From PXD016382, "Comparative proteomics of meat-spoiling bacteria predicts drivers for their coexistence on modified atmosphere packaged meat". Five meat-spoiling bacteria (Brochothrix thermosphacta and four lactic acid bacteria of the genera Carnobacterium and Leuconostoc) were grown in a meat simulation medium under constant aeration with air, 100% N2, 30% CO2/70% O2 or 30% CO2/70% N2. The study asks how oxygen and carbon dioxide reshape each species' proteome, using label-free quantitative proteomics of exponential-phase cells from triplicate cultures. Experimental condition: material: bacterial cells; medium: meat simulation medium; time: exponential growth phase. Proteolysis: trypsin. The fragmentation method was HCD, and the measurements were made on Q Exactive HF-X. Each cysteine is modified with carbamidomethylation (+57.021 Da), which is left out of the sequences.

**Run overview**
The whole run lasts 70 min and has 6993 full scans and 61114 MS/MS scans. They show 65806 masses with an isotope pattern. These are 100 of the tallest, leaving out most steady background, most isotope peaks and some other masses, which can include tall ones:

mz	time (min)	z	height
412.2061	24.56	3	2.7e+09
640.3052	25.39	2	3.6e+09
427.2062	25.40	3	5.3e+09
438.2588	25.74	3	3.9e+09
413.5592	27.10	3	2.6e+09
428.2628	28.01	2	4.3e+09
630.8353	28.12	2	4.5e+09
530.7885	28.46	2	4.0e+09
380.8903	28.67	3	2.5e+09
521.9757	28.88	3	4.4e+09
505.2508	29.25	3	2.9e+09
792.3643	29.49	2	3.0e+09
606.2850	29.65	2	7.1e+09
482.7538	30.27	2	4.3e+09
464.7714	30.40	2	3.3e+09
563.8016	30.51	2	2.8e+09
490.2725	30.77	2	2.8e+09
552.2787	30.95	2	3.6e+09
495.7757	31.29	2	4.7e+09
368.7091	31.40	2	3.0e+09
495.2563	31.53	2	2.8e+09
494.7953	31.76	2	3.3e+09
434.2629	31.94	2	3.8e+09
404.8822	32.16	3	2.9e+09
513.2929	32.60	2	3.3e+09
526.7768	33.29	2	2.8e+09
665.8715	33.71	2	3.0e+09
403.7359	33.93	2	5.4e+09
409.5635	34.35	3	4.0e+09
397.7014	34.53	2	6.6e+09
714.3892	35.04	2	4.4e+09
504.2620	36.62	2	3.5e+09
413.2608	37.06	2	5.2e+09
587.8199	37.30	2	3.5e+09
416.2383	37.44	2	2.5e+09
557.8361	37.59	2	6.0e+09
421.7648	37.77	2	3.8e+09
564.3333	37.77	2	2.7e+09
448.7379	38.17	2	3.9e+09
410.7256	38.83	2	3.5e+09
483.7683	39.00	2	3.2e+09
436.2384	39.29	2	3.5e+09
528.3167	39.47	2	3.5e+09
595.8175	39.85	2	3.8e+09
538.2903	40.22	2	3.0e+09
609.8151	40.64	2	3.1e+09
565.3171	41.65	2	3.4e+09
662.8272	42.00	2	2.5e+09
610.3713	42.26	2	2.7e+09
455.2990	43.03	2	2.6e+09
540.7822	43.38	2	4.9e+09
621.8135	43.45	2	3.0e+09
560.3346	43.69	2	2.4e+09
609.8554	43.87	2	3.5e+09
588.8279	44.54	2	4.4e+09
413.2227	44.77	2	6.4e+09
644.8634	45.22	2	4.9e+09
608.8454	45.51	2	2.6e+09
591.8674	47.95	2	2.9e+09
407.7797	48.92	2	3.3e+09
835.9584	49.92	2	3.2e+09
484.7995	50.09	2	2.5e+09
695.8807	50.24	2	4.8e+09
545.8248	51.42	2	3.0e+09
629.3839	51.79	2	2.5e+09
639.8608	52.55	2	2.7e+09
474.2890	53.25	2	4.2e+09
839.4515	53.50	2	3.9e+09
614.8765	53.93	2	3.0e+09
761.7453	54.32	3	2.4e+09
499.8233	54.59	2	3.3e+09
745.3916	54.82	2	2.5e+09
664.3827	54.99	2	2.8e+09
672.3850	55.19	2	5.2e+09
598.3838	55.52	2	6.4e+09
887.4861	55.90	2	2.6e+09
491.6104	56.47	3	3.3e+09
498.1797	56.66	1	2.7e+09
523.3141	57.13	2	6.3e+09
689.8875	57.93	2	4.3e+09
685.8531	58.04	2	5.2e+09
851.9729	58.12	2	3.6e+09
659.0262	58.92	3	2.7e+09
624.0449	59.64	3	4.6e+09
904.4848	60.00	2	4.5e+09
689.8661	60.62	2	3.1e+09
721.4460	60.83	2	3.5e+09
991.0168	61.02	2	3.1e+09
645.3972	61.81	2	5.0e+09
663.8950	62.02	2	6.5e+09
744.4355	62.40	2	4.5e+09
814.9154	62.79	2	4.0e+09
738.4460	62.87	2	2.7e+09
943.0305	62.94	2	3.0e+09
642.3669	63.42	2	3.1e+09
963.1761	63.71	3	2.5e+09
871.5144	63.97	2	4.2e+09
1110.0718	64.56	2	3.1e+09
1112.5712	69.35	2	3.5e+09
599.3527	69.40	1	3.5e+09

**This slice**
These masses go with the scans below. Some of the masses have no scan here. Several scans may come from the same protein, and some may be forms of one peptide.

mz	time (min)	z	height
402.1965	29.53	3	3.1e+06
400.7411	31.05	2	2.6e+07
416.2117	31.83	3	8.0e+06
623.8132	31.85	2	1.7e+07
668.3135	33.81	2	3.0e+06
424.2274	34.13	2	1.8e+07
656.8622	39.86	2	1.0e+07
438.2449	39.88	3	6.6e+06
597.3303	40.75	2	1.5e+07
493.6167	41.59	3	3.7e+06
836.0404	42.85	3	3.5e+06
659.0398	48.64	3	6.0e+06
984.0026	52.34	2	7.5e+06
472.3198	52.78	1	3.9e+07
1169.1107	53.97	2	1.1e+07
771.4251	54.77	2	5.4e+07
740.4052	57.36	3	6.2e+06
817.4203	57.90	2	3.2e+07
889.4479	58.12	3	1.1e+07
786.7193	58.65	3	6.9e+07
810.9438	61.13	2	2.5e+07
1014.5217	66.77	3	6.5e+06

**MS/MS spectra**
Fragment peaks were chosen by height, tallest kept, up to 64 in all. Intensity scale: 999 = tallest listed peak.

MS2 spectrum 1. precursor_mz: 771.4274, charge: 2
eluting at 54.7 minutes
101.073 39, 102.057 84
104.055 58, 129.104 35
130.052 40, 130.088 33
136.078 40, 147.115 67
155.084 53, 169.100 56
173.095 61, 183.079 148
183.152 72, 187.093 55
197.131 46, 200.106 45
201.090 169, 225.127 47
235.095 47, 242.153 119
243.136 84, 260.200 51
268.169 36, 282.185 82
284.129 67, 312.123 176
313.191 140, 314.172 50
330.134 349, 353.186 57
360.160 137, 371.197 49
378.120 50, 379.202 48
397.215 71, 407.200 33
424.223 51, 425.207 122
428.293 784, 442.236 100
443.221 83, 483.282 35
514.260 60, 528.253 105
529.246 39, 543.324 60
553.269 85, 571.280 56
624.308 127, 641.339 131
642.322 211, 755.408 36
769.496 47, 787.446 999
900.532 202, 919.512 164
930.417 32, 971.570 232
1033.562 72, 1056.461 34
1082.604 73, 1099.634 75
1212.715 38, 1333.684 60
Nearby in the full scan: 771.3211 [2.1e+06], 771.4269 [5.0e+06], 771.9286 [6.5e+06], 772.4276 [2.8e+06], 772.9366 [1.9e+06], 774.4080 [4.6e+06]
Fragment assignments:
* 147.115 = y1
* 260.200 = y2
* 428.293 = y4
* 543.324 = y5
* 787.446 = y7
* 900.532 = y8
* 971.570 = y9
* 1099.634 = y10
* 1212.715 = y11
* 201.090 = b2
* 330.134 = b3
* 443.221 = b4
* 571.280 = b5
* 642.322 = b6
* 755.408 = b7
* 129.104 = y1-H2O
* 130.088 = y1-NH3
* 1082.604 = y10-NH3
* 183.079 = b2-H2O
* 312.123 = b3-H2O
* 425.207 = b4-H2O
* 553.269 = b5-H2O
* 624.308 = b6-H2O
* 102.057 = a1
* 173.095 = a2
* 169.100 = int(PA)
* 200.106 = int(QA)
* 225.127 = int(EL-H2O)
* 242.153 = int(LQ)
* 243.136 = int(EL)
* 282.185 = int(AIP)
* 284.129 = int(DPA)
* 313.191 = int(LQA)
* 353.186 = int(ELQ-H2O)
* 360.160 = int(PFD)
* 371.197 = int(ELQ)
* 397.215 = int(DPAI)
* 442.236 = int(AELQ)
* 528.253 = int(PFDPA)
* 641.339 = int(PFDPAI)
* 101.073 = imm Q
Best hit: EAELQAIPFDPAIK - 0.99
Protein: LysR family transcriptional regulator (CKN69_10165, A0A2R8A095)

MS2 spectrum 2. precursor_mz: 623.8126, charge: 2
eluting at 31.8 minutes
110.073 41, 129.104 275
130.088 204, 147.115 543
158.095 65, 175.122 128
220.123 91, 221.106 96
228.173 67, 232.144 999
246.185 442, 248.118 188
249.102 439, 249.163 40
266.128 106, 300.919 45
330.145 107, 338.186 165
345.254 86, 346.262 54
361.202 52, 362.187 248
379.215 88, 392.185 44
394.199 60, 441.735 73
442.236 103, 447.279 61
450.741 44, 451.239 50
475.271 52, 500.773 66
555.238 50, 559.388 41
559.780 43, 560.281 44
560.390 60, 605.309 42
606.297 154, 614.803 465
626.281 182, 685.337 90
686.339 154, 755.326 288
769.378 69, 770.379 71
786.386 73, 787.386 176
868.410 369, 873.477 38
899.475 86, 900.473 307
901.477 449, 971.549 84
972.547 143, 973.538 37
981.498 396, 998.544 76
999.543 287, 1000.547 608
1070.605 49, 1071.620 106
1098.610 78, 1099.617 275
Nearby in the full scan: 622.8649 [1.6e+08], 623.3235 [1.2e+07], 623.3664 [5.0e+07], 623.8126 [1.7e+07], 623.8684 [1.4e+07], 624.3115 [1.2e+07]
Fragment assignments:
* 175.122 = y1
* 338.186 = y2
* 555.238 = y4
* 626.281 = y5
* 755.326 = y6
* 868.410 = y7
* 981.498 = y8
* 559.780 = y9 2+
* 266.128 = b2
* 379.215 = b3
* 158.095 = y1-NH3
* 248.118 = b2-H2O
* 249.102 = b2-NH3
* 361.202 = b3-H2O
* 362.187 = b3-NH3
* 475.271 = b4-NH3
* 614.803 = parent-H2O 2+
* 110.073 = imm H
* 560.281 = y9 2+ isotope
Best hit: QHLIEACGYR - 0.99
Protein: Methionine gamma-lyase (CKN69_07915, A0A7Z8G4S2)

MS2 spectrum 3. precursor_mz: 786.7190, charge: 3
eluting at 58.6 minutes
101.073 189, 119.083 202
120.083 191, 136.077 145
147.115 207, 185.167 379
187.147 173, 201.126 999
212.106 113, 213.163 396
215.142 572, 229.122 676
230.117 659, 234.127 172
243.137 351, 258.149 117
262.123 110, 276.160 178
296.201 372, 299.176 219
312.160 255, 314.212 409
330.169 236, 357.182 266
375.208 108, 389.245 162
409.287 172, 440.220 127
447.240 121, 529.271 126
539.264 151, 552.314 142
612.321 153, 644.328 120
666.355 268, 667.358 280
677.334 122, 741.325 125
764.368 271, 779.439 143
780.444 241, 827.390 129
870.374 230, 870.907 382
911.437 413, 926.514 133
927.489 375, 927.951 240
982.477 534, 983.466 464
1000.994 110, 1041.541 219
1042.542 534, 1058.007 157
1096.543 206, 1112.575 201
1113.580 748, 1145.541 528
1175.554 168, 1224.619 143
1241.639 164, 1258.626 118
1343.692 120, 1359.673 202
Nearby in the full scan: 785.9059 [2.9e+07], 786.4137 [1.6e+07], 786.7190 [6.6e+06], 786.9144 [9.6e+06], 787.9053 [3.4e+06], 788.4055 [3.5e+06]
Fragment assignments:
* 539.264 = y4
* 741.325 = y6
* 870.374 = y7
* 1096.543 = y9
* 827.390 = y14 2+
* 870.907 = y15 2+
* 1000.994 = y17 2+
* 1058.007 = y18 2+
* 243.137 = b2
* 357.182 = b3
* 982.477 = b17-H2O 2+
* 215.142 = a2
* 312.160 = int(IES-H2O)
* 330.169 = int(IES)
* 375.208 = int(NFL)
* 120.083 = imm F
* 136.077 = imm Y
Best hit: IENFLSSFDAHLIESDYNSR with an M+1 precursor - 0.90
Protein: LysR family transcriptional regulator (CKN69_10165, A0A2R8A095)

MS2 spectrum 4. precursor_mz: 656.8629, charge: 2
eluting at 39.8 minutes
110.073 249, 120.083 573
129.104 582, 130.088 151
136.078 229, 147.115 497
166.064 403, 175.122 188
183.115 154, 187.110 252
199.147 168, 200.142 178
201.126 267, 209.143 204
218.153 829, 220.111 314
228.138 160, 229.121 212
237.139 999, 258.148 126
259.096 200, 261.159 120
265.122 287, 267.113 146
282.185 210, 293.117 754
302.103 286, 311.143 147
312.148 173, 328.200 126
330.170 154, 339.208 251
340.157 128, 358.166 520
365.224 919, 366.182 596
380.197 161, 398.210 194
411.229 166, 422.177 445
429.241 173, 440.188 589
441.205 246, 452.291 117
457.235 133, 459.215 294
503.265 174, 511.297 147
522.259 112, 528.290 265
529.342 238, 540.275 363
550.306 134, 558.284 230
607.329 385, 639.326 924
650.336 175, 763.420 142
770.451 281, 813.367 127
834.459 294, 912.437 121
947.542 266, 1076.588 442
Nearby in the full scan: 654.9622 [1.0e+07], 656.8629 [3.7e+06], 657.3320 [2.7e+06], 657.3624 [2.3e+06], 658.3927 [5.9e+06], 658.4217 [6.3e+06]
Fragment assignments:
* 147.115 = y1
* 261.159 = y2
* 503.265 = y4
* 650.336 = y5
* 763.420 = y6
* 834.459 = y7
* 947.542 = y8
* 1076.588 = y9
* 607.329 = y10 2+
* 237.139 = b2
* 366.182 = b3
* 550.306 = b5
* 129.104 = y1-H2O
* 130.088 = y1-NH3
* 209.143 = a2
* 380.197 = int(HEI)
* 110.073 = imm H
* 120.083 = imm F
Best hit: VHEIALFNQNK - 0.99
Protein: Methionine gamma-lyase (CKN69_07915, A0A7Z8G4S2)

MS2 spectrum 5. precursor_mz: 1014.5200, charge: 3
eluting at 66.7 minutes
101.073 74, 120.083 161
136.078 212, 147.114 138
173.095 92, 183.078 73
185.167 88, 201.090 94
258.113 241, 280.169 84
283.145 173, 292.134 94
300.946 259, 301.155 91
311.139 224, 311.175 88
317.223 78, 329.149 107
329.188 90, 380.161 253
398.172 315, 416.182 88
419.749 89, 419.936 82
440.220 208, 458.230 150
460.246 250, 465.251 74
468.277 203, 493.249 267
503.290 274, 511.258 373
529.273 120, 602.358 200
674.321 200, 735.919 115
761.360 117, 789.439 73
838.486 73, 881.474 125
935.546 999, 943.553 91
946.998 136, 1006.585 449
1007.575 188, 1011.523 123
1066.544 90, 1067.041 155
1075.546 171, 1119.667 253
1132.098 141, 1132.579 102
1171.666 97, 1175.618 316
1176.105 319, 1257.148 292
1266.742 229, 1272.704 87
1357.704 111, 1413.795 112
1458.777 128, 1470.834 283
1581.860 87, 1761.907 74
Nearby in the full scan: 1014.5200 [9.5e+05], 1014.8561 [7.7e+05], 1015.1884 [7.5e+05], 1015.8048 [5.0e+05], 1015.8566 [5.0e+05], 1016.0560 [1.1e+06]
Fragment assignments:
* 147.114 = y1
* 317.223 = y3
* 503.290 = y5
* 602.358 = y6
* 838.486 = y8
* 419.749 = y8 2+
* 935.546 = y9
* 468.277 = y9 2+
* 1006.585 = y10
* 1119.667 = y11
* 1266.742 = y12
* 1413.795 = y13
* 1470.834 = y14
* 735.919 = y14 2+
* 881.474 = y16 2+
* 946.998 = y17 2+
* 1011.523 = y18 2+
* 1075.546 = y19 2+
* 1132.098 = y20 2+
* 1175.618 = y21 2+
* 1257.148 = y22 2+
* 201.090 = b2
* 258.113 = b3
* 329.149 = b4
* 416.182 = b5
* 529.273 = b6
* 1581.860 = y15-NH3
* 1066.544 = y19-H2O 2+
* 1067.041 = y19-NH3 2+
* 183.078 = b2-H2O
* 311.139 = b4-H2O
* 398.172 = b5-H2O
* 511.258 = b6-H2O
* 674.321 = b7-H2O
* 761.360 = b8-H2O
* 173.095 = a2
* 301.155 = a4
* 292.134 = int(YQ)
* 311.175 = int(SLQ-H2O)
* 329.188 = int(SLQ)
* 458.230 = int(SLQE)
* 101.073 = imm Q
* 120.083 = imm F
* 136.078 = imm Y
Best hit: EAGASLYSLQEMYQGFFLAPHVVGEAVK - 0.99
Protein: Methionine gamma-lyase (CKN69_07915, A0A7Z8G4S2)

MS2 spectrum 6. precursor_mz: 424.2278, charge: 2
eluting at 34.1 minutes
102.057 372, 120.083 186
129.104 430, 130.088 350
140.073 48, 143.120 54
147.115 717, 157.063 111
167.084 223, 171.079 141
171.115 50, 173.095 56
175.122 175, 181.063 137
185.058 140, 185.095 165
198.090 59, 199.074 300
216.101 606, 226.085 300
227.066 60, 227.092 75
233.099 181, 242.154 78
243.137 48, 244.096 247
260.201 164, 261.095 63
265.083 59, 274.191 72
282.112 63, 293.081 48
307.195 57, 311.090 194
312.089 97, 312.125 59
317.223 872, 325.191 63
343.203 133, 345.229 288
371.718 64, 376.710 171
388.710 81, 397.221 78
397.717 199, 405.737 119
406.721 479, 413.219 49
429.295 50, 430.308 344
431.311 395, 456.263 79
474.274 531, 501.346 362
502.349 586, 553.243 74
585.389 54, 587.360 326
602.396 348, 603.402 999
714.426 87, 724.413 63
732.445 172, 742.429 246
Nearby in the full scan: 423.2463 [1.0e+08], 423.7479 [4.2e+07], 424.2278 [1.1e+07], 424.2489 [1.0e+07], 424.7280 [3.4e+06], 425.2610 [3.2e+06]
Fragment assignments:
* 175.122 = y1
* 274.191 = y2
* 345.229 = y3
* 474.274 = y4
* 587.360 = y5
* 261.095 = b2
* 456.263 = y4-H2O
* 102.057 = a1
* 233.099 = a2
Best hit: EMIEAVR - 0.99
Protein: Methionine gamma-lyase (CKN69_07915, A0A7Z8G4S2)

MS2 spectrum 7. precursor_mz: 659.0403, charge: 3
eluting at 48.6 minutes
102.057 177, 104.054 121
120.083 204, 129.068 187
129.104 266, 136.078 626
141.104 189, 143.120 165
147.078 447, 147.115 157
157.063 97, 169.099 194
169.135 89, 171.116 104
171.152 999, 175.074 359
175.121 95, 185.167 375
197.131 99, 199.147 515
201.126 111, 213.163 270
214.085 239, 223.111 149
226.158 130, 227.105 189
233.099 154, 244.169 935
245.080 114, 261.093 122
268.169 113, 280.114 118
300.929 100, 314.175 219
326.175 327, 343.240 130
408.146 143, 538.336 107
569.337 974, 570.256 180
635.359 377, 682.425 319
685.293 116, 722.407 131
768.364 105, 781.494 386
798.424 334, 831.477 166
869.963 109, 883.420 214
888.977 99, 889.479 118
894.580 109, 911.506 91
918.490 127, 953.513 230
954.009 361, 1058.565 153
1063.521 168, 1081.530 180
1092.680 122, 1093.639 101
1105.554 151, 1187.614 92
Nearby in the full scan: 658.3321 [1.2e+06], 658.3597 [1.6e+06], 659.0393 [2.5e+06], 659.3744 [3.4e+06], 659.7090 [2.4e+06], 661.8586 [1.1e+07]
Fragment assignments:
* 147.115 = y1
* 244.169 = y2
* 343.240 = y3
* 569.337 = y5
* 682.425 = y6
* 781.494 = y7
* 894.580 = y8
* 1092.680 = y10
* 831.477 = y15 2+
* 888.977 = y16 2+
* 199.147 = b2
* 314.175 = b3
* 883.420 = b8
* 1081.530 = b10
* 129.104 = y1-H2O
* 226.158 = y2-H2O
* 538.336 = y10-NH3 2+
* 1063.521 = b10-H2O
* 171.152 = a2
* 326.175 = int(PEV)
* 570.256 = int(PDKND)
* 102.057 = imm E
* 889.479 = y16 2+ isotope
Best hit: VVDPDKNDPTIVIPEVPK - 0.99
Protein: WxL domain-containing protein (CKN69_04390, A0A7Z8D1A5)

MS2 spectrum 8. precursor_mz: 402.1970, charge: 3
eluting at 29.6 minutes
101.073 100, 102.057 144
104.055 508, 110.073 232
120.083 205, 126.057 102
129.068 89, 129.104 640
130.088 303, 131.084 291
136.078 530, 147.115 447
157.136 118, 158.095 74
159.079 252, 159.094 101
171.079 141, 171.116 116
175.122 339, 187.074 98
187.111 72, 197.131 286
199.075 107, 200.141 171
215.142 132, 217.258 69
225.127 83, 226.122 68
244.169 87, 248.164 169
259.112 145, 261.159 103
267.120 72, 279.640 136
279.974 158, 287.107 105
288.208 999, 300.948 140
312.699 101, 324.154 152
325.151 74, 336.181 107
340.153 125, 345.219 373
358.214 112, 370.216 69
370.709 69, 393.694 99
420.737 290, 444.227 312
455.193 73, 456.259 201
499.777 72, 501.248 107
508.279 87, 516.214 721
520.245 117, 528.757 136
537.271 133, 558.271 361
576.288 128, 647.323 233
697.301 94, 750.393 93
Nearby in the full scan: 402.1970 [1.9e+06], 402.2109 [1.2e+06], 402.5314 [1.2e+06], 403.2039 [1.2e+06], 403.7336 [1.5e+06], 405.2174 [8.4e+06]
Fragment assignments:
* 147.115 = y1
* 248.164 = y2
* 345.219 = y3
* 508.279 = y4
* 750.393 = y6
* 444.227 = y7 2+
* 537.271 = y8 2+
* 455.193 = b3
* 697.301 = b5
* 129.104 = y1-H2O
* 130.088 = y1-NH3
* 528.757 = y8-NH3 2+
* 340.153 = b5-H2O 2+
* 101.073 = imm Q
* 104.055 = imm M
* 110.073 = imm H
* 136.078 = imm Y
* 159.094 = imm W
Best hit: MWHQNYPTK - 0.99
Protein: Methionine gamma-lyase (CKN69_07915, A0A7Z8G4S2)

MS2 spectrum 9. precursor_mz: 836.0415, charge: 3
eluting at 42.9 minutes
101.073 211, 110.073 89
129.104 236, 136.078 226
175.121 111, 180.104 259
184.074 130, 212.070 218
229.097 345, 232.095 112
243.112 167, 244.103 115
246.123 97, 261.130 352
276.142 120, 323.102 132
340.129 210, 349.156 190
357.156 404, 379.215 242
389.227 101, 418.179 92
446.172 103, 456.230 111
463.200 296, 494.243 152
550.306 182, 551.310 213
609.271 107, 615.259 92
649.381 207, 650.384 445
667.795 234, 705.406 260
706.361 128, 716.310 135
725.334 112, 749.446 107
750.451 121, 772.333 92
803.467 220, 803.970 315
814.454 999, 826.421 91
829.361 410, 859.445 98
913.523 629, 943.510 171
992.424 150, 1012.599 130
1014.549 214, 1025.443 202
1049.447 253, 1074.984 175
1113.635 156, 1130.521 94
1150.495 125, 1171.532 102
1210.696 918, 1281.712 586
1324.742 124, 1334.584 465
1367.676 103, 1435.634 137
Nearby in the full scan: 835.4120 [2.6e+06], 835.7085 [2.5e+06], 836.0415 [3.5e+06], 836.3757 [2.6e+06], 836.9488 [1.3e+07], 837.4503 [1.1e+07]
Fragment assignments:
* 175.121 = y1
* 379.215 = y3
* 494.243 = y4
* 609.271 = y5
* 772.333 = y6
* 829.361 = y7
* 992.424 = y8
* 1049.447 = y9
* 1150.495 = y10
* 1334.584 = y12
* 667.795 = y12 2+
* 1435.634 = y13
* 1025.443 = y18 2+
* 1074.984 = y19 2+
* 229.097 = b2
* 357.156 = b3
* 456.230 = b4
* 1171.532 = b10
* 212.070 = b2-NH3
* 340.129 = b3-NH3
* 101.073 = imm Q
* 110.073 = imm H
* 136.078 = imm Y
Best hit: NNQVSDQHFTPSTGYGYDDFGR with an M+1 precursor - 0.99
Protein: Methionine gamma-lyase (CKN69_07915, A0A7Z8G4S2)

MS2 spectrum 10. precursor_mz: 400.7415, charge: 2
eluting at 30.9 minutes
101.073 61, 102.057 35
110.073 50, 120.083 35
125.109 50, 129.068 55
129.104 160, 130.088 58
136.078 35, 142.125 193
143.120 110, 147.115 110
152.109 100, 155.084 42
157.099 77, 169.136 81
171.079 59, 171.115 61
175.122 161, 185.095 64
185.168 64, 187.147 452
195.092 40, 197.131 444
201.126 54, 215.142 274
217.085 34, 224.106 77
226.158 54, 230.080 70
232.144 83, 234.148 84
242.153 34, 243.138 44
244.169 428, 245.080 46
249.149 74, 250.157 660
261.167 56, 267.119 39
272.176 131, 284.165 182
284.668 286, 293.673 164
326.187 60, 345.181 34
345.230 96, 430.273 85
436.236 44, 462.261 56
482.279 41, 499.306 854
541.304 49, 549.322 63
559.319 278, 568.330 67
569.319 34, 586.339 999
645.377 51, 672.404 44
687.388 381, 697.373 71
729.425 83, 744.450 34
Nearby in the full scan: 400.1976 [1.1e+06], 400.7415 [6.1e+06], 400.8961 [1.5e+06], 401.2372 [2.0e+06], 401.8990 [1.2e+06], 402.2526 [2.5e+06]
Fragment assignments:
* 175.122 = y1
* 232.144 = y2
* 345.230 = y3
* 499.306 = y5
* 250.157 = y5 2+
* 586.339 = y6
* 293.673 = y6 2+
* 687.388 = y7
* 215.142 = b2
* 482.279 = y5-NH3
* 568.330 = y6-H2O
* 284.668 = y6-H2O 2+
* 197.131 = b2-H2O
* 284.165 = b3-H2O
* 187.147 = a2
* 143.120 = int(GI-CO)
* 155.084 = int(PG)
* 157.099 = int(SP-CO)
* 171.115 = int(GI)
* 185.095 = int(SP)
Best hit: LTSPGIGR - 0.99
Protein: Methionine gamma-lyase (CKN69_07915, A0A7Z8G4S2)

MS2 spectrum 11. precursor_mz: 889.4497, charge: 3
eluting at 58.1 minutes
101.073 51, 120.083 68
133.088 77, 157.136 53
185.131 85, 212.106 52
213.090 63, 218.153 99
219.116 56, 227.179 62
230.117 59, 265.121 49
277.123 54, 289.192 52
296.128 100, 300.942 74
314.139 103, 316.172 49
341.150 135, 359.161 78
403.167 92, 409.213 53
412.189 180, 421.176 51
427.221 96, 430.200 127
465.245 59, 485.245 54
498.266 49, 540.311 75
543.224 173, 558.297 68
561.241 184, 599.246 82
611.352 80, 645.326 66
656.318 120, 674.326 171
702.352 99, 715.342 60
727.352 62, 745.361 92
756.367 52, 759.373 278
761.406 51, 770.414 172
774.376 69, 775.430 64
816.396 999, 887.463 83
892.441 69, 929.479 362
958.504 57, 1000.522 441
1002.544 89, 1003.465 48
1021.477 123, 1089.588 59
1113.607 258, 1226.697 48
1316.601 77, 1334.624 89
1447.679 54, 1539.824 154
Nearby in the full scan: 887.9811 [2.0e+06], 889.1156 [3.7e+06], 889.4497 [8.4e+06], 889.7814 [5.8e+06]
Fragment assignments:
* 218.153 = y2
* 775.430 = y7
* 1002.544 = y10
* 1089.588 = y11
* 421.176 = b3
* 403.167 = b3-H2O
* 1316.601 = b11-NH3
* 715.342 = b12-NH3 2+
* 265.121 = a2
* 101.073 = imm Q
Best hit: EYQIGYDHVDLLESGAVDLETVAK with an M+2 precursor - 0.50; EYQ[+0.9840]IGYDHVDLLESGAVDLETVAK with an M+1 precursor - 0.10; none of these - 0.40
The extra dalton could be deamidation or an isotope peak.
Protein: Methionine gamma-lyase (CKN69_07915, A0A7Z8G4S2), if the peptide is right

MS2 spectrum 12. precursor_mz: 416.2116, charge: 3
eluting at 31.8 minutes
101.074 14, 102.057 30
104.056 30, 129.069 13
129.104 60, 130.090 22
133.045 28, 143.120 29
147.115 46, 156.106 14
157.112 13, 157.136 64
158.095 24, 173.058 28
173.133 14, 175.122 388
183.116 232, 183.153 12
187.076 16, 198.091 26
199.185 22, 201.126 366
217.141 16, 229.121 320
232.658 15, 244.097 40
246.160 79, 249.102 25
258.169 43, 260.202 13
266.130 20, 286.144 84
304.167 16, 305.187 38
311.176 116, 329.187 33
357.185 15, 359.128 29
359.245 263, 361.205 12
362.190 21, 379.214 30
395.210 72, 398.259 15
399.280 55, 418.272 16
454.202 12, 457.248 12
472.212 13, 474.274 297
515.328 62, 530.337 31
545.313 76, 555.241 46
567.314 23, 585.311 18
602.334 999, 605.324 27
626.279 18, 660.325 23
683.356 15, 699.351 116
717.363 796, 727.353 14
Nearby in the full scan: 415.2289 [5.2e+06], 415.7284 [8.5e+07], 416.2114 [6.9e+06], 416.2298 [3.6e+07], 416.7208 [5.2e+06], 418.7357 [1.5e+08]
The same neutral mass as scan 2, in a different charge state and at about the same time. Recurring here: scan 2's b2, b3, y1, y4 and y5.
Fragment assignments:
* 175.122 = y1
* 395.210 = y3
* 555.241 = y4
* 626.279 = y5
* 266.130 = b2
* 379.214 = b3
* 311.176 = b5 2+
* 157.112 = y1-H2O
* 158.095 = y1-NH3
* 249.102 = b2-NH3
* 361.205 = b3-H2O
* 362.190 = b3-NH3
* 101.074 = a1
* 102.057 = imm E
* 133.045 = imm C(cam)
Best hit: QHLIEACGYR - 0.99
Protein: Methionine gamma-lyase (CKN69_07915, A0A7Z8G4S2)

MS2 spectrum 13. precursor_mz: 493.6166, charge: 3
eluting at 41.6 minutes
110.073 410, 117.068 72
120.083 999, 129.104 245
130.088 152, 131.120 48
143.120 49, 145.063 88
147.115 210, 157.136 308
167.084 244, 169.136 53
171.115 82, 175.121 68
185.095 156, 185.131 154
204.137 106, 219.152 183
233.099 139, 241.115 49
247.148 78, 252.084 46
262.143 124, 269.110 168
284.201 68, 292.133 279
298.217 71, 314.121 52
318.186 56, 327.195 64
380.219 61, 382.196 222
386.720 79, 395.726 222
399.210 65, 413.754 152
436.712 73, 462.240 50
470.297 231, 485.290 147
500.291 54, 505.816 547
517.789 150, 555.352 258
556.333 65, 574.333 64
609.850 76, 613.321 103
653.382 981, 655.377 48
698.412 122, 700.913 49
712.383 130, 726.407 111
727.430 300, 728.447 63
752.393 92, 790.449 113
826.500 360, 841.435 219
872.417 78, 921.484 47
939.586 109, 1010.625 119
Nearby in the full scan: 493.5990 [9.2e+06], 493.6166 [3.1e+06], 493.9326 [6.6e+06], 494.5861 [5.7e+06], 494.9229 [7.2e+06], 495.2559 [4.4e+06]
Fragment assignments: no assignments
Best hit: no peptide assigned

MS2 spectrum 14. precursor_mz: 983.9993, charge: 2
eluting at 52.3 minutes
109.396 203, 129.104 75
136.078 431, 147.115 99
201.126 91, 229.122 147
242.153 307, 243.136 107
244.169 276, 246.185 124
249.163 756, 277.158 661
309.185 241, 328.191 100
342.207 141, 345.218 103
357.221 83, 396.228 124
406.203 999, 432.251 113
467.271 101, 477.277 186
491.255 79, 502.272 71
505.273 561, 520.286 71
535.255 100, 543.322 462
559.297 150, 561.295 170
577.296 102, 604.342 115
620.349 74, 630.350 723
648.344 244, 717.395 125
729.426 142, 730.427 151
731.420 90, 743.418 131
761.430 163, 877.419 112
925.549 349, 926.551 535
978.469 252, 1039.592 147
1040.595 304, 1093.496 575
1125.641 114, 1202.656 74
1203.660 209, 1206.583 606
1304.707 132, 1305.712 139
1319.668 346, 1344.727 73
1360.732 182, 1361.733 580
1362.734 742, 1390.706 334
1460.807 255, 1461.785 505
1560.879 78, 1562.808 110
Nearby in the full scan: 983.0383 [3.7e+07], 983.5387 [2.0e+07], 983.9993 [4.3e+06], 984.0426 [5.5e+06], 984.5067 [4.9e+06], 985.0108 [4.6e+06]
Fragment assignments:
* 147.115 = y1
* 244.169 = y2
* 345.218 = y3
* 432.251 = y4
* 561.295 = y5
* 877.419 = y8
* 978.469 = y9
* 1093.496 = y10
* 1206.583 = y11
* 1319.668 = y12
* 1390.706 = y13
* 242.153 = b3
* 648.344 = b7
* 761.430 = b8
* 129.104 = y1-H2O
* 328.191 = y3-NH3
* 559.297 = b6-H2O
* 743.418 = b8-H2O
* 620.349 = a7
* 342.207 = int(LLD)
* 357.221 = int(TAAL)
* 136.078 = imm Y
Best hit: GAIYTAALLDTCGVESTPK - 0.90
Protein: Methionine gamma-lyase (CKN69_07915, A0A7Z8G4S2)
Likely also present: YIEVVGTYNPVVSPAEVK (2+), giving y2 246.185, b2 277.158, b3 406.203, b4 505.273, y5 543.322, b5 604.342, y6 630.350, y7 729.426, y9 925.549, y10 1039.592, y11 1202.656, y13 1360.732

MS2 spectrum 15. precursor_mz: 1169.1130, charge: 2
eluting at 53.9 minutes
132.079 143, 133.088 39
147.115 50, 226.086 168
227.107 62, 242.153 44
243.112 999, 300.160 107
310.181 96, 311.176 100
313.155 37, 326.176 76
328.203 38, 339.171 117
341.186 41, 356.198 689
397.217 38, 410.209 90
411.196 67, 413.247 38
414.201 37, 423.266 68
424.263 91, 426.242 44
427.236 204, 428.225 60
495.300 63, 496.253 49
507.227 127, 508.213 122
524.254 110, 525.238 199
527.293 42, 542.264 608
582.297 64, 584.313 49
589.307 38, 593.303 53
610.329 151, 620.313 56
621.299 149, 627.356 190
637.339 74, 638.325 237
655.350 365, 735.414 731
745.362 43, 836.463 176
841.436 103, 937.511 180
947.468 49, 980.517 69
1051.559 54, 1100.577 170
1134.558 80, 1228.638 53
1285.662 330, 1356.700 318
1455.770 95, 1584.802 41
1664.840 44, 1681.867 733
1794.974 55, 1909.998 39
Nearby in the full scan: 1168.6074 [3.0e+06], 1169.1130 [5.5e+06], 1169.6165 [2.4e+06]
Fragment assignments:
* 147.115 = y1
* 310.181 = y2
* 423.266 = y3
* 735.414 = y6
* 836.463 = y7
* 937.511 = y8
* 1100.577 = y9
* 1228.638 = y10
* 1285.662 = y11
* 1356.700 = y12
* 1455.770 = y13
* 1584.802 = y14
* 1681.867 = y15
* 841.436 = y15 2+
* 1909.998 = y17
* 243.112 = b2
* 356.198 = b3
* 427.236 = b4
* 542.264 = b5
* 655.350 = b6
* 980.517 = b9
* 1051.559 = b10
* 1664.840 = y15-NH3
* 226.086 = b2-NH3
* 339.171 = b3-NH3
* 410.209 = b4-NH3
* 524.254 = b5-H2O
* 525.238 = b5-NH3
* 637.339 = b6-H2O
* 638.325 = b6-NH3
* 328.203 = a3
* 627.356 = a6
* 227.107 = int(PE)
* 242.153 = int(QL)
* 300.160 = int(LAD)
* 313.155 = int(PSQ)
* 326.176 = int(DLP)
* 397.217 = int(ADLP)
* 413.247 = int(LADL)
* 414.201 = int(TPSQ)
* 426.242 = int(PSQL)
* 582.297 = int(PEVAGQ)
* 589.307 = int(PSQLY)
Best hit: NQLADLPEVAGQYTTPSQLYK with an M+1 precursor - 0.99
Protein: LysR family transcriptional regulator (CKN69_10165, A0A2R8A095)

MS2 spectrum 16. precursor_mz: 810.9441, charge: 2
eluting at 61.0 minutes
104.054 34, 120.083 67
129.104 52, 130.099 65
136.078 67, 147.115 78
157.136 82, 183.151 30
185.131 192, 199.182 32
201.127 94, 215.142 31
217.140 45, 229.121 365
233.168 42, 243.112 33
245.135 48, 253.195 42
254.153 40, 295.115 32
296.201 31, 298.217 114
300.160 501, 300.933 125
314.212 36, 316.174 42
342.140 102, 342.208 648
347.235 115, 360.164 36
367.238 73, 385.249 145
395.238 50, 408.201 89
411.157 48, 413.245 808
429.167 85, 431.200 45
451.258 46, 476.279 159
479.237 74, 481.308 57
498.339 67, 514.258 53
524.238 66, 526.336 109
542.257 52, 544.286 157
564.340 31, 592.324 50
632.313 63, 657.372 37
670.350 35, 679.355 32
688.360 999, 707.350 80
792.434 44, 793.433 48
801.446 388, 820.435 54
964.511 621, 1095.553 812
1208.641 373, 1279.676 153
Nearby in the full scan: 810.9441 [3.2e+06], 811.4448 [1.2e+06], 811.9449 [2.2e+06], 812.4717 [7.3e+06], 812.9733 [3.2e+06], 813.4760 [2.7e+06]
Fragment assignments:
* 147.115 = y1
* 347.235 = y3
* 476.279 = y4
* 688.360 = y6
* 801.446 = y7
* 964.511 = y8
* 1095.553 = y9
* 1208.641 = y10
* 1279.676 = y11
* 229.121 = b2
* 342.208 = b3
* 413.245 = b4
* 526.336 = b5
* 657.372 = b6
* 820.435 = b7
* 129.104 = y1-H2O
* 670.350 = y6-H2O
* 395.238 = b4-H2O
* 201.127 = a2
* 314.212 = a3
* 385.249 = a4
* 498.339 = a5
* 157.136 = int(LA-CO)
* 185.131 = int(LA)
* 217.140 = int(IM-CO)
* 245.135 = int(IM)
* 295.115 = int(MY)
* 298.217 = int(LAI)
* 300.160 = int(DLA)
* 316.174 = int(AIM)
* 408.201 = int(IMY)
* 429.167 = int(PDES)
* 479.237 = int(AIMY)
* 542.257 = int(PDESI)
* 104.054 = imm M
* 136.078 = imm Y
Best hit: IDLAIMYLPDESIK - 0.99
Protein: LysR family transcriptional regulator (CKN69_10165, A0A2R8A095)

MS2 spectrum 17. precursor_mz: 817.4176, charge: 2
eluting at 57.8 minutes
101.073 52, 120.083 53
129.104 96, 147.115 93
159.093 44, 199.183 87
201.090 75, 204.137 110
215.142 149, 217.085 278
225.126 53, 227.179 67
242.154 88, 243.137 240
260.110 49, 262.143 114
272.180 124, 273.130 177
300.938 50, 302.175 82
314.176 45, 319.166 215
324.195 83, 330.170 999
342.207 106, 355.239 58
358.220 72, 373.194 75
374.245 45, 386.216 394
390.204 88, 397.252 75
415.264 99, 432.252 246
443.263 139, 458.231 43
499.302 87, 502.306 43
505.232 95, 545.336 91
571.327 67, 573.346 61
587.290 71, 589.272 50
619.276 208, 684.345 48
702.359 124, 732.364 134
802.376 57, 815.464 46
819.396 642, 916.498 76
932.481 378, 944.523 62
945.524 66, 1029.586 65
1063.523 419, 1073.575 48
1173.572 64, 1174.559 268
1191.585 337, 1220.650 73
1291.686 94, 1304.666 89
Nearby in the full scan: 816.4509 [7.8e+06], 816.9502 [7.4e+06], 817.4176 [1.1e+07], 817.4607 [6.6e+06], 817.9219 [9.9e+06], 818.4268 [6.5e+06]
Fragment assignments:
* 147.115 = y1
* 262.143 = y2
* 390.204 = y3
* 505.232 = y4
* 619.276 = y5
* 732.364 = y6
* 819.396 = y7
* 932.481 = y8
* 1063.523 = y9
* 1191.585 = y10
* 1304.666 = y11
* 217.085 = b2
* 330.170 = b3
* 702.359 = b6
* 129.104 = y1-H2O
* 802.376 = y7-NH3
* 458.231 = y8-NH3 2+
* 1173.572 = y10-H2O
* 1174.559 = y10-NH3
* 587.290 = y10-H2O 2+
* 684.345 = b6-H2O
* 302.175 = a3
* 199.183 = int(LI-CO)
* 227.179 = int(LI)
* 242.154 = int(IQ)
* 260.110 = int(QM)
* 342.207 = int(DLI)
* 355.239 = int(LIQ)
* 373.194 = int(IQM)
* 101.073 = imm Q
Best hit: TDLIQMISLNDQDK - 0.99
Protein: Methionine gamma-lyase (CKN69_07915, A0A7Z8G4S2)

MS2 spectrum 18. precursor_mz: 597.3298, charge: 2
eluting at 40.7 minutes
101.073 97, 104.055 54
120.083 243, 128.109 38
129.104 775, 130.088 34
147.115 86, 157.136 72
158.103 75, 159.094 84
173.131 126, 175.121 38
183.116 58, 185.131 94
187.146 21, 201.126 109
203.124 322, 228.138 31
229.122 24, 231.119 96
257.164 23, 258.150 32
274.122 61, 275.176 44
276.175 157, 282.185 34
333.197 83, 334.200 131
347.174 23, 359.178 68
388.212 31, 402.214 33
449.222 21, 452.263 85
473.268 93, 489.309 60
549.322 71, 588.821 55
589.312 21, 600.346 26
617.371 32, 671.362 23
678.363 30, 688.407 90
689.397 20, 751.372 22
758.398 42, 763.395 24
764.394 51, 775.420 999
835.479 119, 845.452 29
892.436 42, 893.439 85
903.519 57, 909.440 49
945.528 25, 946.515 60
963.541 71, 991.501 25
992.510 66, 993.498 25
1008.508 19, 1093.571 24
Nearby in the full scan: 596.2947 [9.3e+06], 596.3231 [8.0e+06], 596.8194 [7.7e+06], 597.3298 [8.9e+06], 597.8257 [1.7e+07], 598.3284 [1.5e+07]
Fragment assignments:
* 147.115 = y1
* 275.176 = y2
* 489.309 = y4
* 617.371 = y5
* 688.407 = y6
* 835.479 = y7
* 963.541 = y8
* 231.119 = b2
* 359.178 = b3
* 129.104 = y1-H2O
* 130.088 = y1-NH3
* 257.164 = y2-H2O
* 258.150 = y2-NH3
* 600.346 = y5-NH3
* 945.528 = y8-H2O
* 946.515 = y8-NH3
* 473.268 = y8-H2O 2+
* 203.124 = a2
* 588.821 = parent-NH3 2+
* 347.174 = int(QFA)
* 101.073 = imm Q
* 104.055 = imm M
* 120.083 = imm F
Best hit: MVQFAQTIQK - 0.99
Protein: Methionine gamma-lyase (CKN69_07915, A0A7Z8G4S2)
Likely also present: GSFKPEFLNR (2+), giving y1 175.121, y4 549.322, y5 678.363, y6 775.420, y7 903.519

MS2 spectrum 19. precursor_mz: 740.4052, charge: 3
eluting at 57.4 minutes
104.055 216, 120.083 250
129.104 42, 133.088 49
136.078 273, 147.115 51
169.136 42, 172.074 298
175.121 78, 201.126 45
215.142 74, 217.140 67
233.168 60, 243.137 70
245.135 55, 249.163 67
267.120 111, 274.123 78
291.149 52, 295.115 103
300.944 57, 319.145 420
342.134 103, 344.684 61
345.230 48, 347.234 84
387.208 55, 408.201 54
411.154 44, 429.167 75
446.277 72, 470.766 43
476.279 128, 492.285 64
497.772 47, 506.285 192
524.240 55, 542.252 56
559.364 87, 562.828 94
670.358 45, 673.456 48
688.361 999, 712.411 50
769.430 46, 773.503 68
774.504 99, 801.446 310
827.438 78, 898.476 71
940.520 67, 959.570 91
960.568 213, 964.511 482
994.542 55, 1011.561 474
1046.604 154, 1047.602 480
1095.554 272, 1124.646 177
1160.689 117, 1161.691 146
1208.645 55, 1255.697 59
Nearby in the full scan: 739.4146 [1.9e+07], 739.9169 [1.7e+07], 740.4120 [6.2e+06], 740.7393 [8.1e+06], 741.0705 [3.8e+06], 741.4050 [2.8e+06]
Relative to scan 16, this peptide measures about 598.32 Da heavier. Recurring here: that scan's y1, y3, y4, y6, y7, y8, y9 and y10. Shifted by that mass: that scan's b2 to 827.438 (b7 here), b3 to 940.520 (b8 here), b4 to 1011.561 (b9 here), b5 to 1124.646 (b10 here), b6 to 1255.697 (b11 here).
Fragment assignments:
* 147.115 = y1
* 347.234 = y3
* 476.279 = y4
* 688.361 = y6
* 344.684 = y6 2+
* 801.446 = y7
* 964.511 = y8
* 1095.554 = y9
* 1208.645 = y10
* 243.137 = b2
* 712.411 = b6
* 827.438 = b7
* 940.520 = b8
* 470.766 = b8 2+
* 1011.561 = b9
* 506.285 = b9 2+
* 1124.646 = b10
* 562.828 = b10 2+
* 1255.697 = b11
* 129.104 = y1-H2O
* 994.542 = b9-NH3
* 497.772 = b9-NH3 2+
* 215.142 = a2
* 201.126 = int(SI)
* 217.140 = int(IM-CO)
* 245.135 = int(IM)
* 267.120 = int(MY-CO)
* 295.115 = int(MY)
* 342.134 = int(PDE)
* 408.201 = int(IMY)
* 429.167 = int(PDES)
* 542.252 = int(PDESI)
* 104.055 = imm M
* 136.078 = imm Y
Best hit: LENNKIDLAIMYLPDESIK - 0.99
Protein: LysR family transcriptional regulator (CKN69_10165, A0A2R8A095)
Likely also present: GNFLSGETILTAVR (2+), giving b2 172.074, y1 175.121, b3 319.145, y3 345.230, y4 446.277, y5 559.364, y7 773.503, y9 959.570, y10 1046.604

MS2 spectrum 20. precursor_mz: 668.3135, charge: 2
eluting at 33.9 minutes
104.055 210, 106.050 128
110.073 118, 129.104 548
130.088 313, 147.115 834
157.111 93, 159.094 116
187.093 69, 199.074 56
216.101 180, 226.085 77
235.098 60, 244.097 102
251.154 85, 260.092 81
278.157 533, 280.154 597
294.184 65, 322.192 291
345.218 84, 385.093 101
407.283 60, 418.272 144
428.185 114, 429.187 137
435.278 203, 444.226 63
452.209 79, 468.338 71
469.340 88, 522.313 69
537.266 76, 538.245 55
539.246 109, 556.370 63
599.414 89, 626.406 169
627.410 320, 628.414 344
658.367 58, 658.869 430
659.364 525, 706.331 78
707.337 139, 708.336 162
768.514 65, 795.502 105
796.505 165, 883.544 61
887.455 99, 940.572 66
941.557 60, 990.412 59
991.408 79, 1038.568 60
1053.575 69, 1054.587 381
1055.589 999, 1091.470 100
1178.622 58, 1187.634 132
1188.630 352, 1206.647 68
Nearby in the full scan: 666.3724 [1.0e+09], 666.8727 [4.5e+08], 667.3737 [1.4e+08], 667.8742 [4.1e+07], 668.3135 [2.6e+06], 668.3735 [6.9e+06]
Compared with scan 8, the neutral mass is about 131.04 Da heavier. Recurring here: that scan's y1, y3, y7 2+ and y8 2+.
Fragment assignments:
* 147.115 = y1
* 345.218 = y3
* 887.455 = y7
* 444.226 = y7 2+
* 537.266 = y8 2+
* 991.408 = b7
* 129.104 = y1-H2O
* 130.088 = y1-NH3
* 235.098 = a2
* 104.055 = imm M
* 110.073 = imm H
* 159.094 = imm W
Best hit: MMWHQNYPTK - 0.50; none of these - 0.50
Protein: Methionine gamma-lyase (CKN69_07915, A0A7Z8G4S2), if the peptide is right

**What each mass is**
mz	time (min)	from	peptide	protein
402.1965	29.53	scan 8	MWHQNYPTK	Methionine gamma-lyase (A0A7Z8G4S2)
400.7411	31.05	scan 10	LTSPGIGR	Methionine gamma-lyase (A0A7Z8G4S2)
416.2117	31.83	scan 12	QHLIEACGYR	Methionine gamma-lyase (A0A7Z8G4S2)
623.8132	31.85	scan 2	QHLIEACGYR	Methionine gamma-lyase (A0A7Z8G4S2)
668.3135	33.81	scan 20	MMWHQNYPTK (uncertain)	Methionine gamma-lyase (A0A7Z8G4S2), if the peptide is right
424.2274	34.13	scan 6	EMIEAVR	Methionine gamma-lyase (A0A7Z8G4S2)
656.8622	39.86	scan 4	VHEIALFNQNK	Methionine gamma-lyase (A0A7Z8G4S2)
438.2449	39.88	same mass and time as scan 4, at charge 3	VHEIALFNQNK	Methionine gamma-lyase (A0A7Z8G4S2)
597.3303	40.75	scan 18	MVQFAQTIQK	Methionine gamma-lyase (A0A7Z8G4S2)
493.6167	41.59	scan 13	unlabelled	-
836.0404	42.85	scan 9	NNQVSDQHFTPSTGYGYDDFGR with an M+1 precursor	Methionine gamma-lyase (A0A7Z8G4S2)
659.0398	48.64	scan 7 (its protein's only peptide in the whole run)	VVDPDKNDPTIVIPEVPK	WxL domain-containing protein (A0A7Z8D1A5) (rests on one peptide)
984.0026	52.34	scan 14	GAIYTAALLDTCGVESTPK	Methionine gamma-lyase (A0A7Z8G4S2)
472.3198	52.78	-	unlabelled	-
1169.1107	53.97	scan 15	NQLADLPEVAGQYTTPSQLYK with an M+1 precursor	LysR family transcriptional regulator (A0A2R8A095)
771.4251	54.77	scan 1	EAELQAIPFDPAIK	LysR family transcriptional regulator (A0A2R8A095)
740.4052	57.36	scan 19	LENNKIDLAIMYLPDESIK	LysR family transcriptional regulator (A0A2R8A095)
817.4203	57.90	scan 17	TDLIQMISLNDQDK	Methionine gamma-lyase (A0A7Z8G4S2)
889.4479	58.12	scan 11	EYQIGYDHVDLLESGAVDLETVAK with an M+2 precursor (only a guess)	Methionine gamma-lyase (A0A7Z8G4S2), if the peptide is right
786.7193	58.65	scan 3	IENFLSSFDAHLIESDYNSR with an M+1 precursor	LysR family transcriptional regulator (A0A2R8A095)
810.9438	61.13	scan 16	IDLAIMYLPDESIK	LysR family transcriptional regulator (A0A2R8A095)
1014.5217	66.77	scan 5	EAGASLYSLQEMYQGFFLAPHVVGEAVK	Methionine gamma-lyase (A0A7Z8G4S2)

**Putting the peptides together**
- Scans 1, 3, 15, 16 and 19: 5 peptides of LysR family transcriptional regulator (CKN69_10165, A0A2R8A095). These scans cover residues 144-162, 221-241, 263-276 and 293-312 of its 317 residues.
- Scans 2, 4, 5, 6, 8, 9, 10, 12, 14, 17 and 18: 10 peptides of Methionine gamma-lyase (CKN69_07915, A0A7Z8G4S2). These scans cover residues 2-10, 29-39, 46-67, 190-196, 250-314 and 320-343 of its 416 residues. Scans 11 and 20 may belong here too.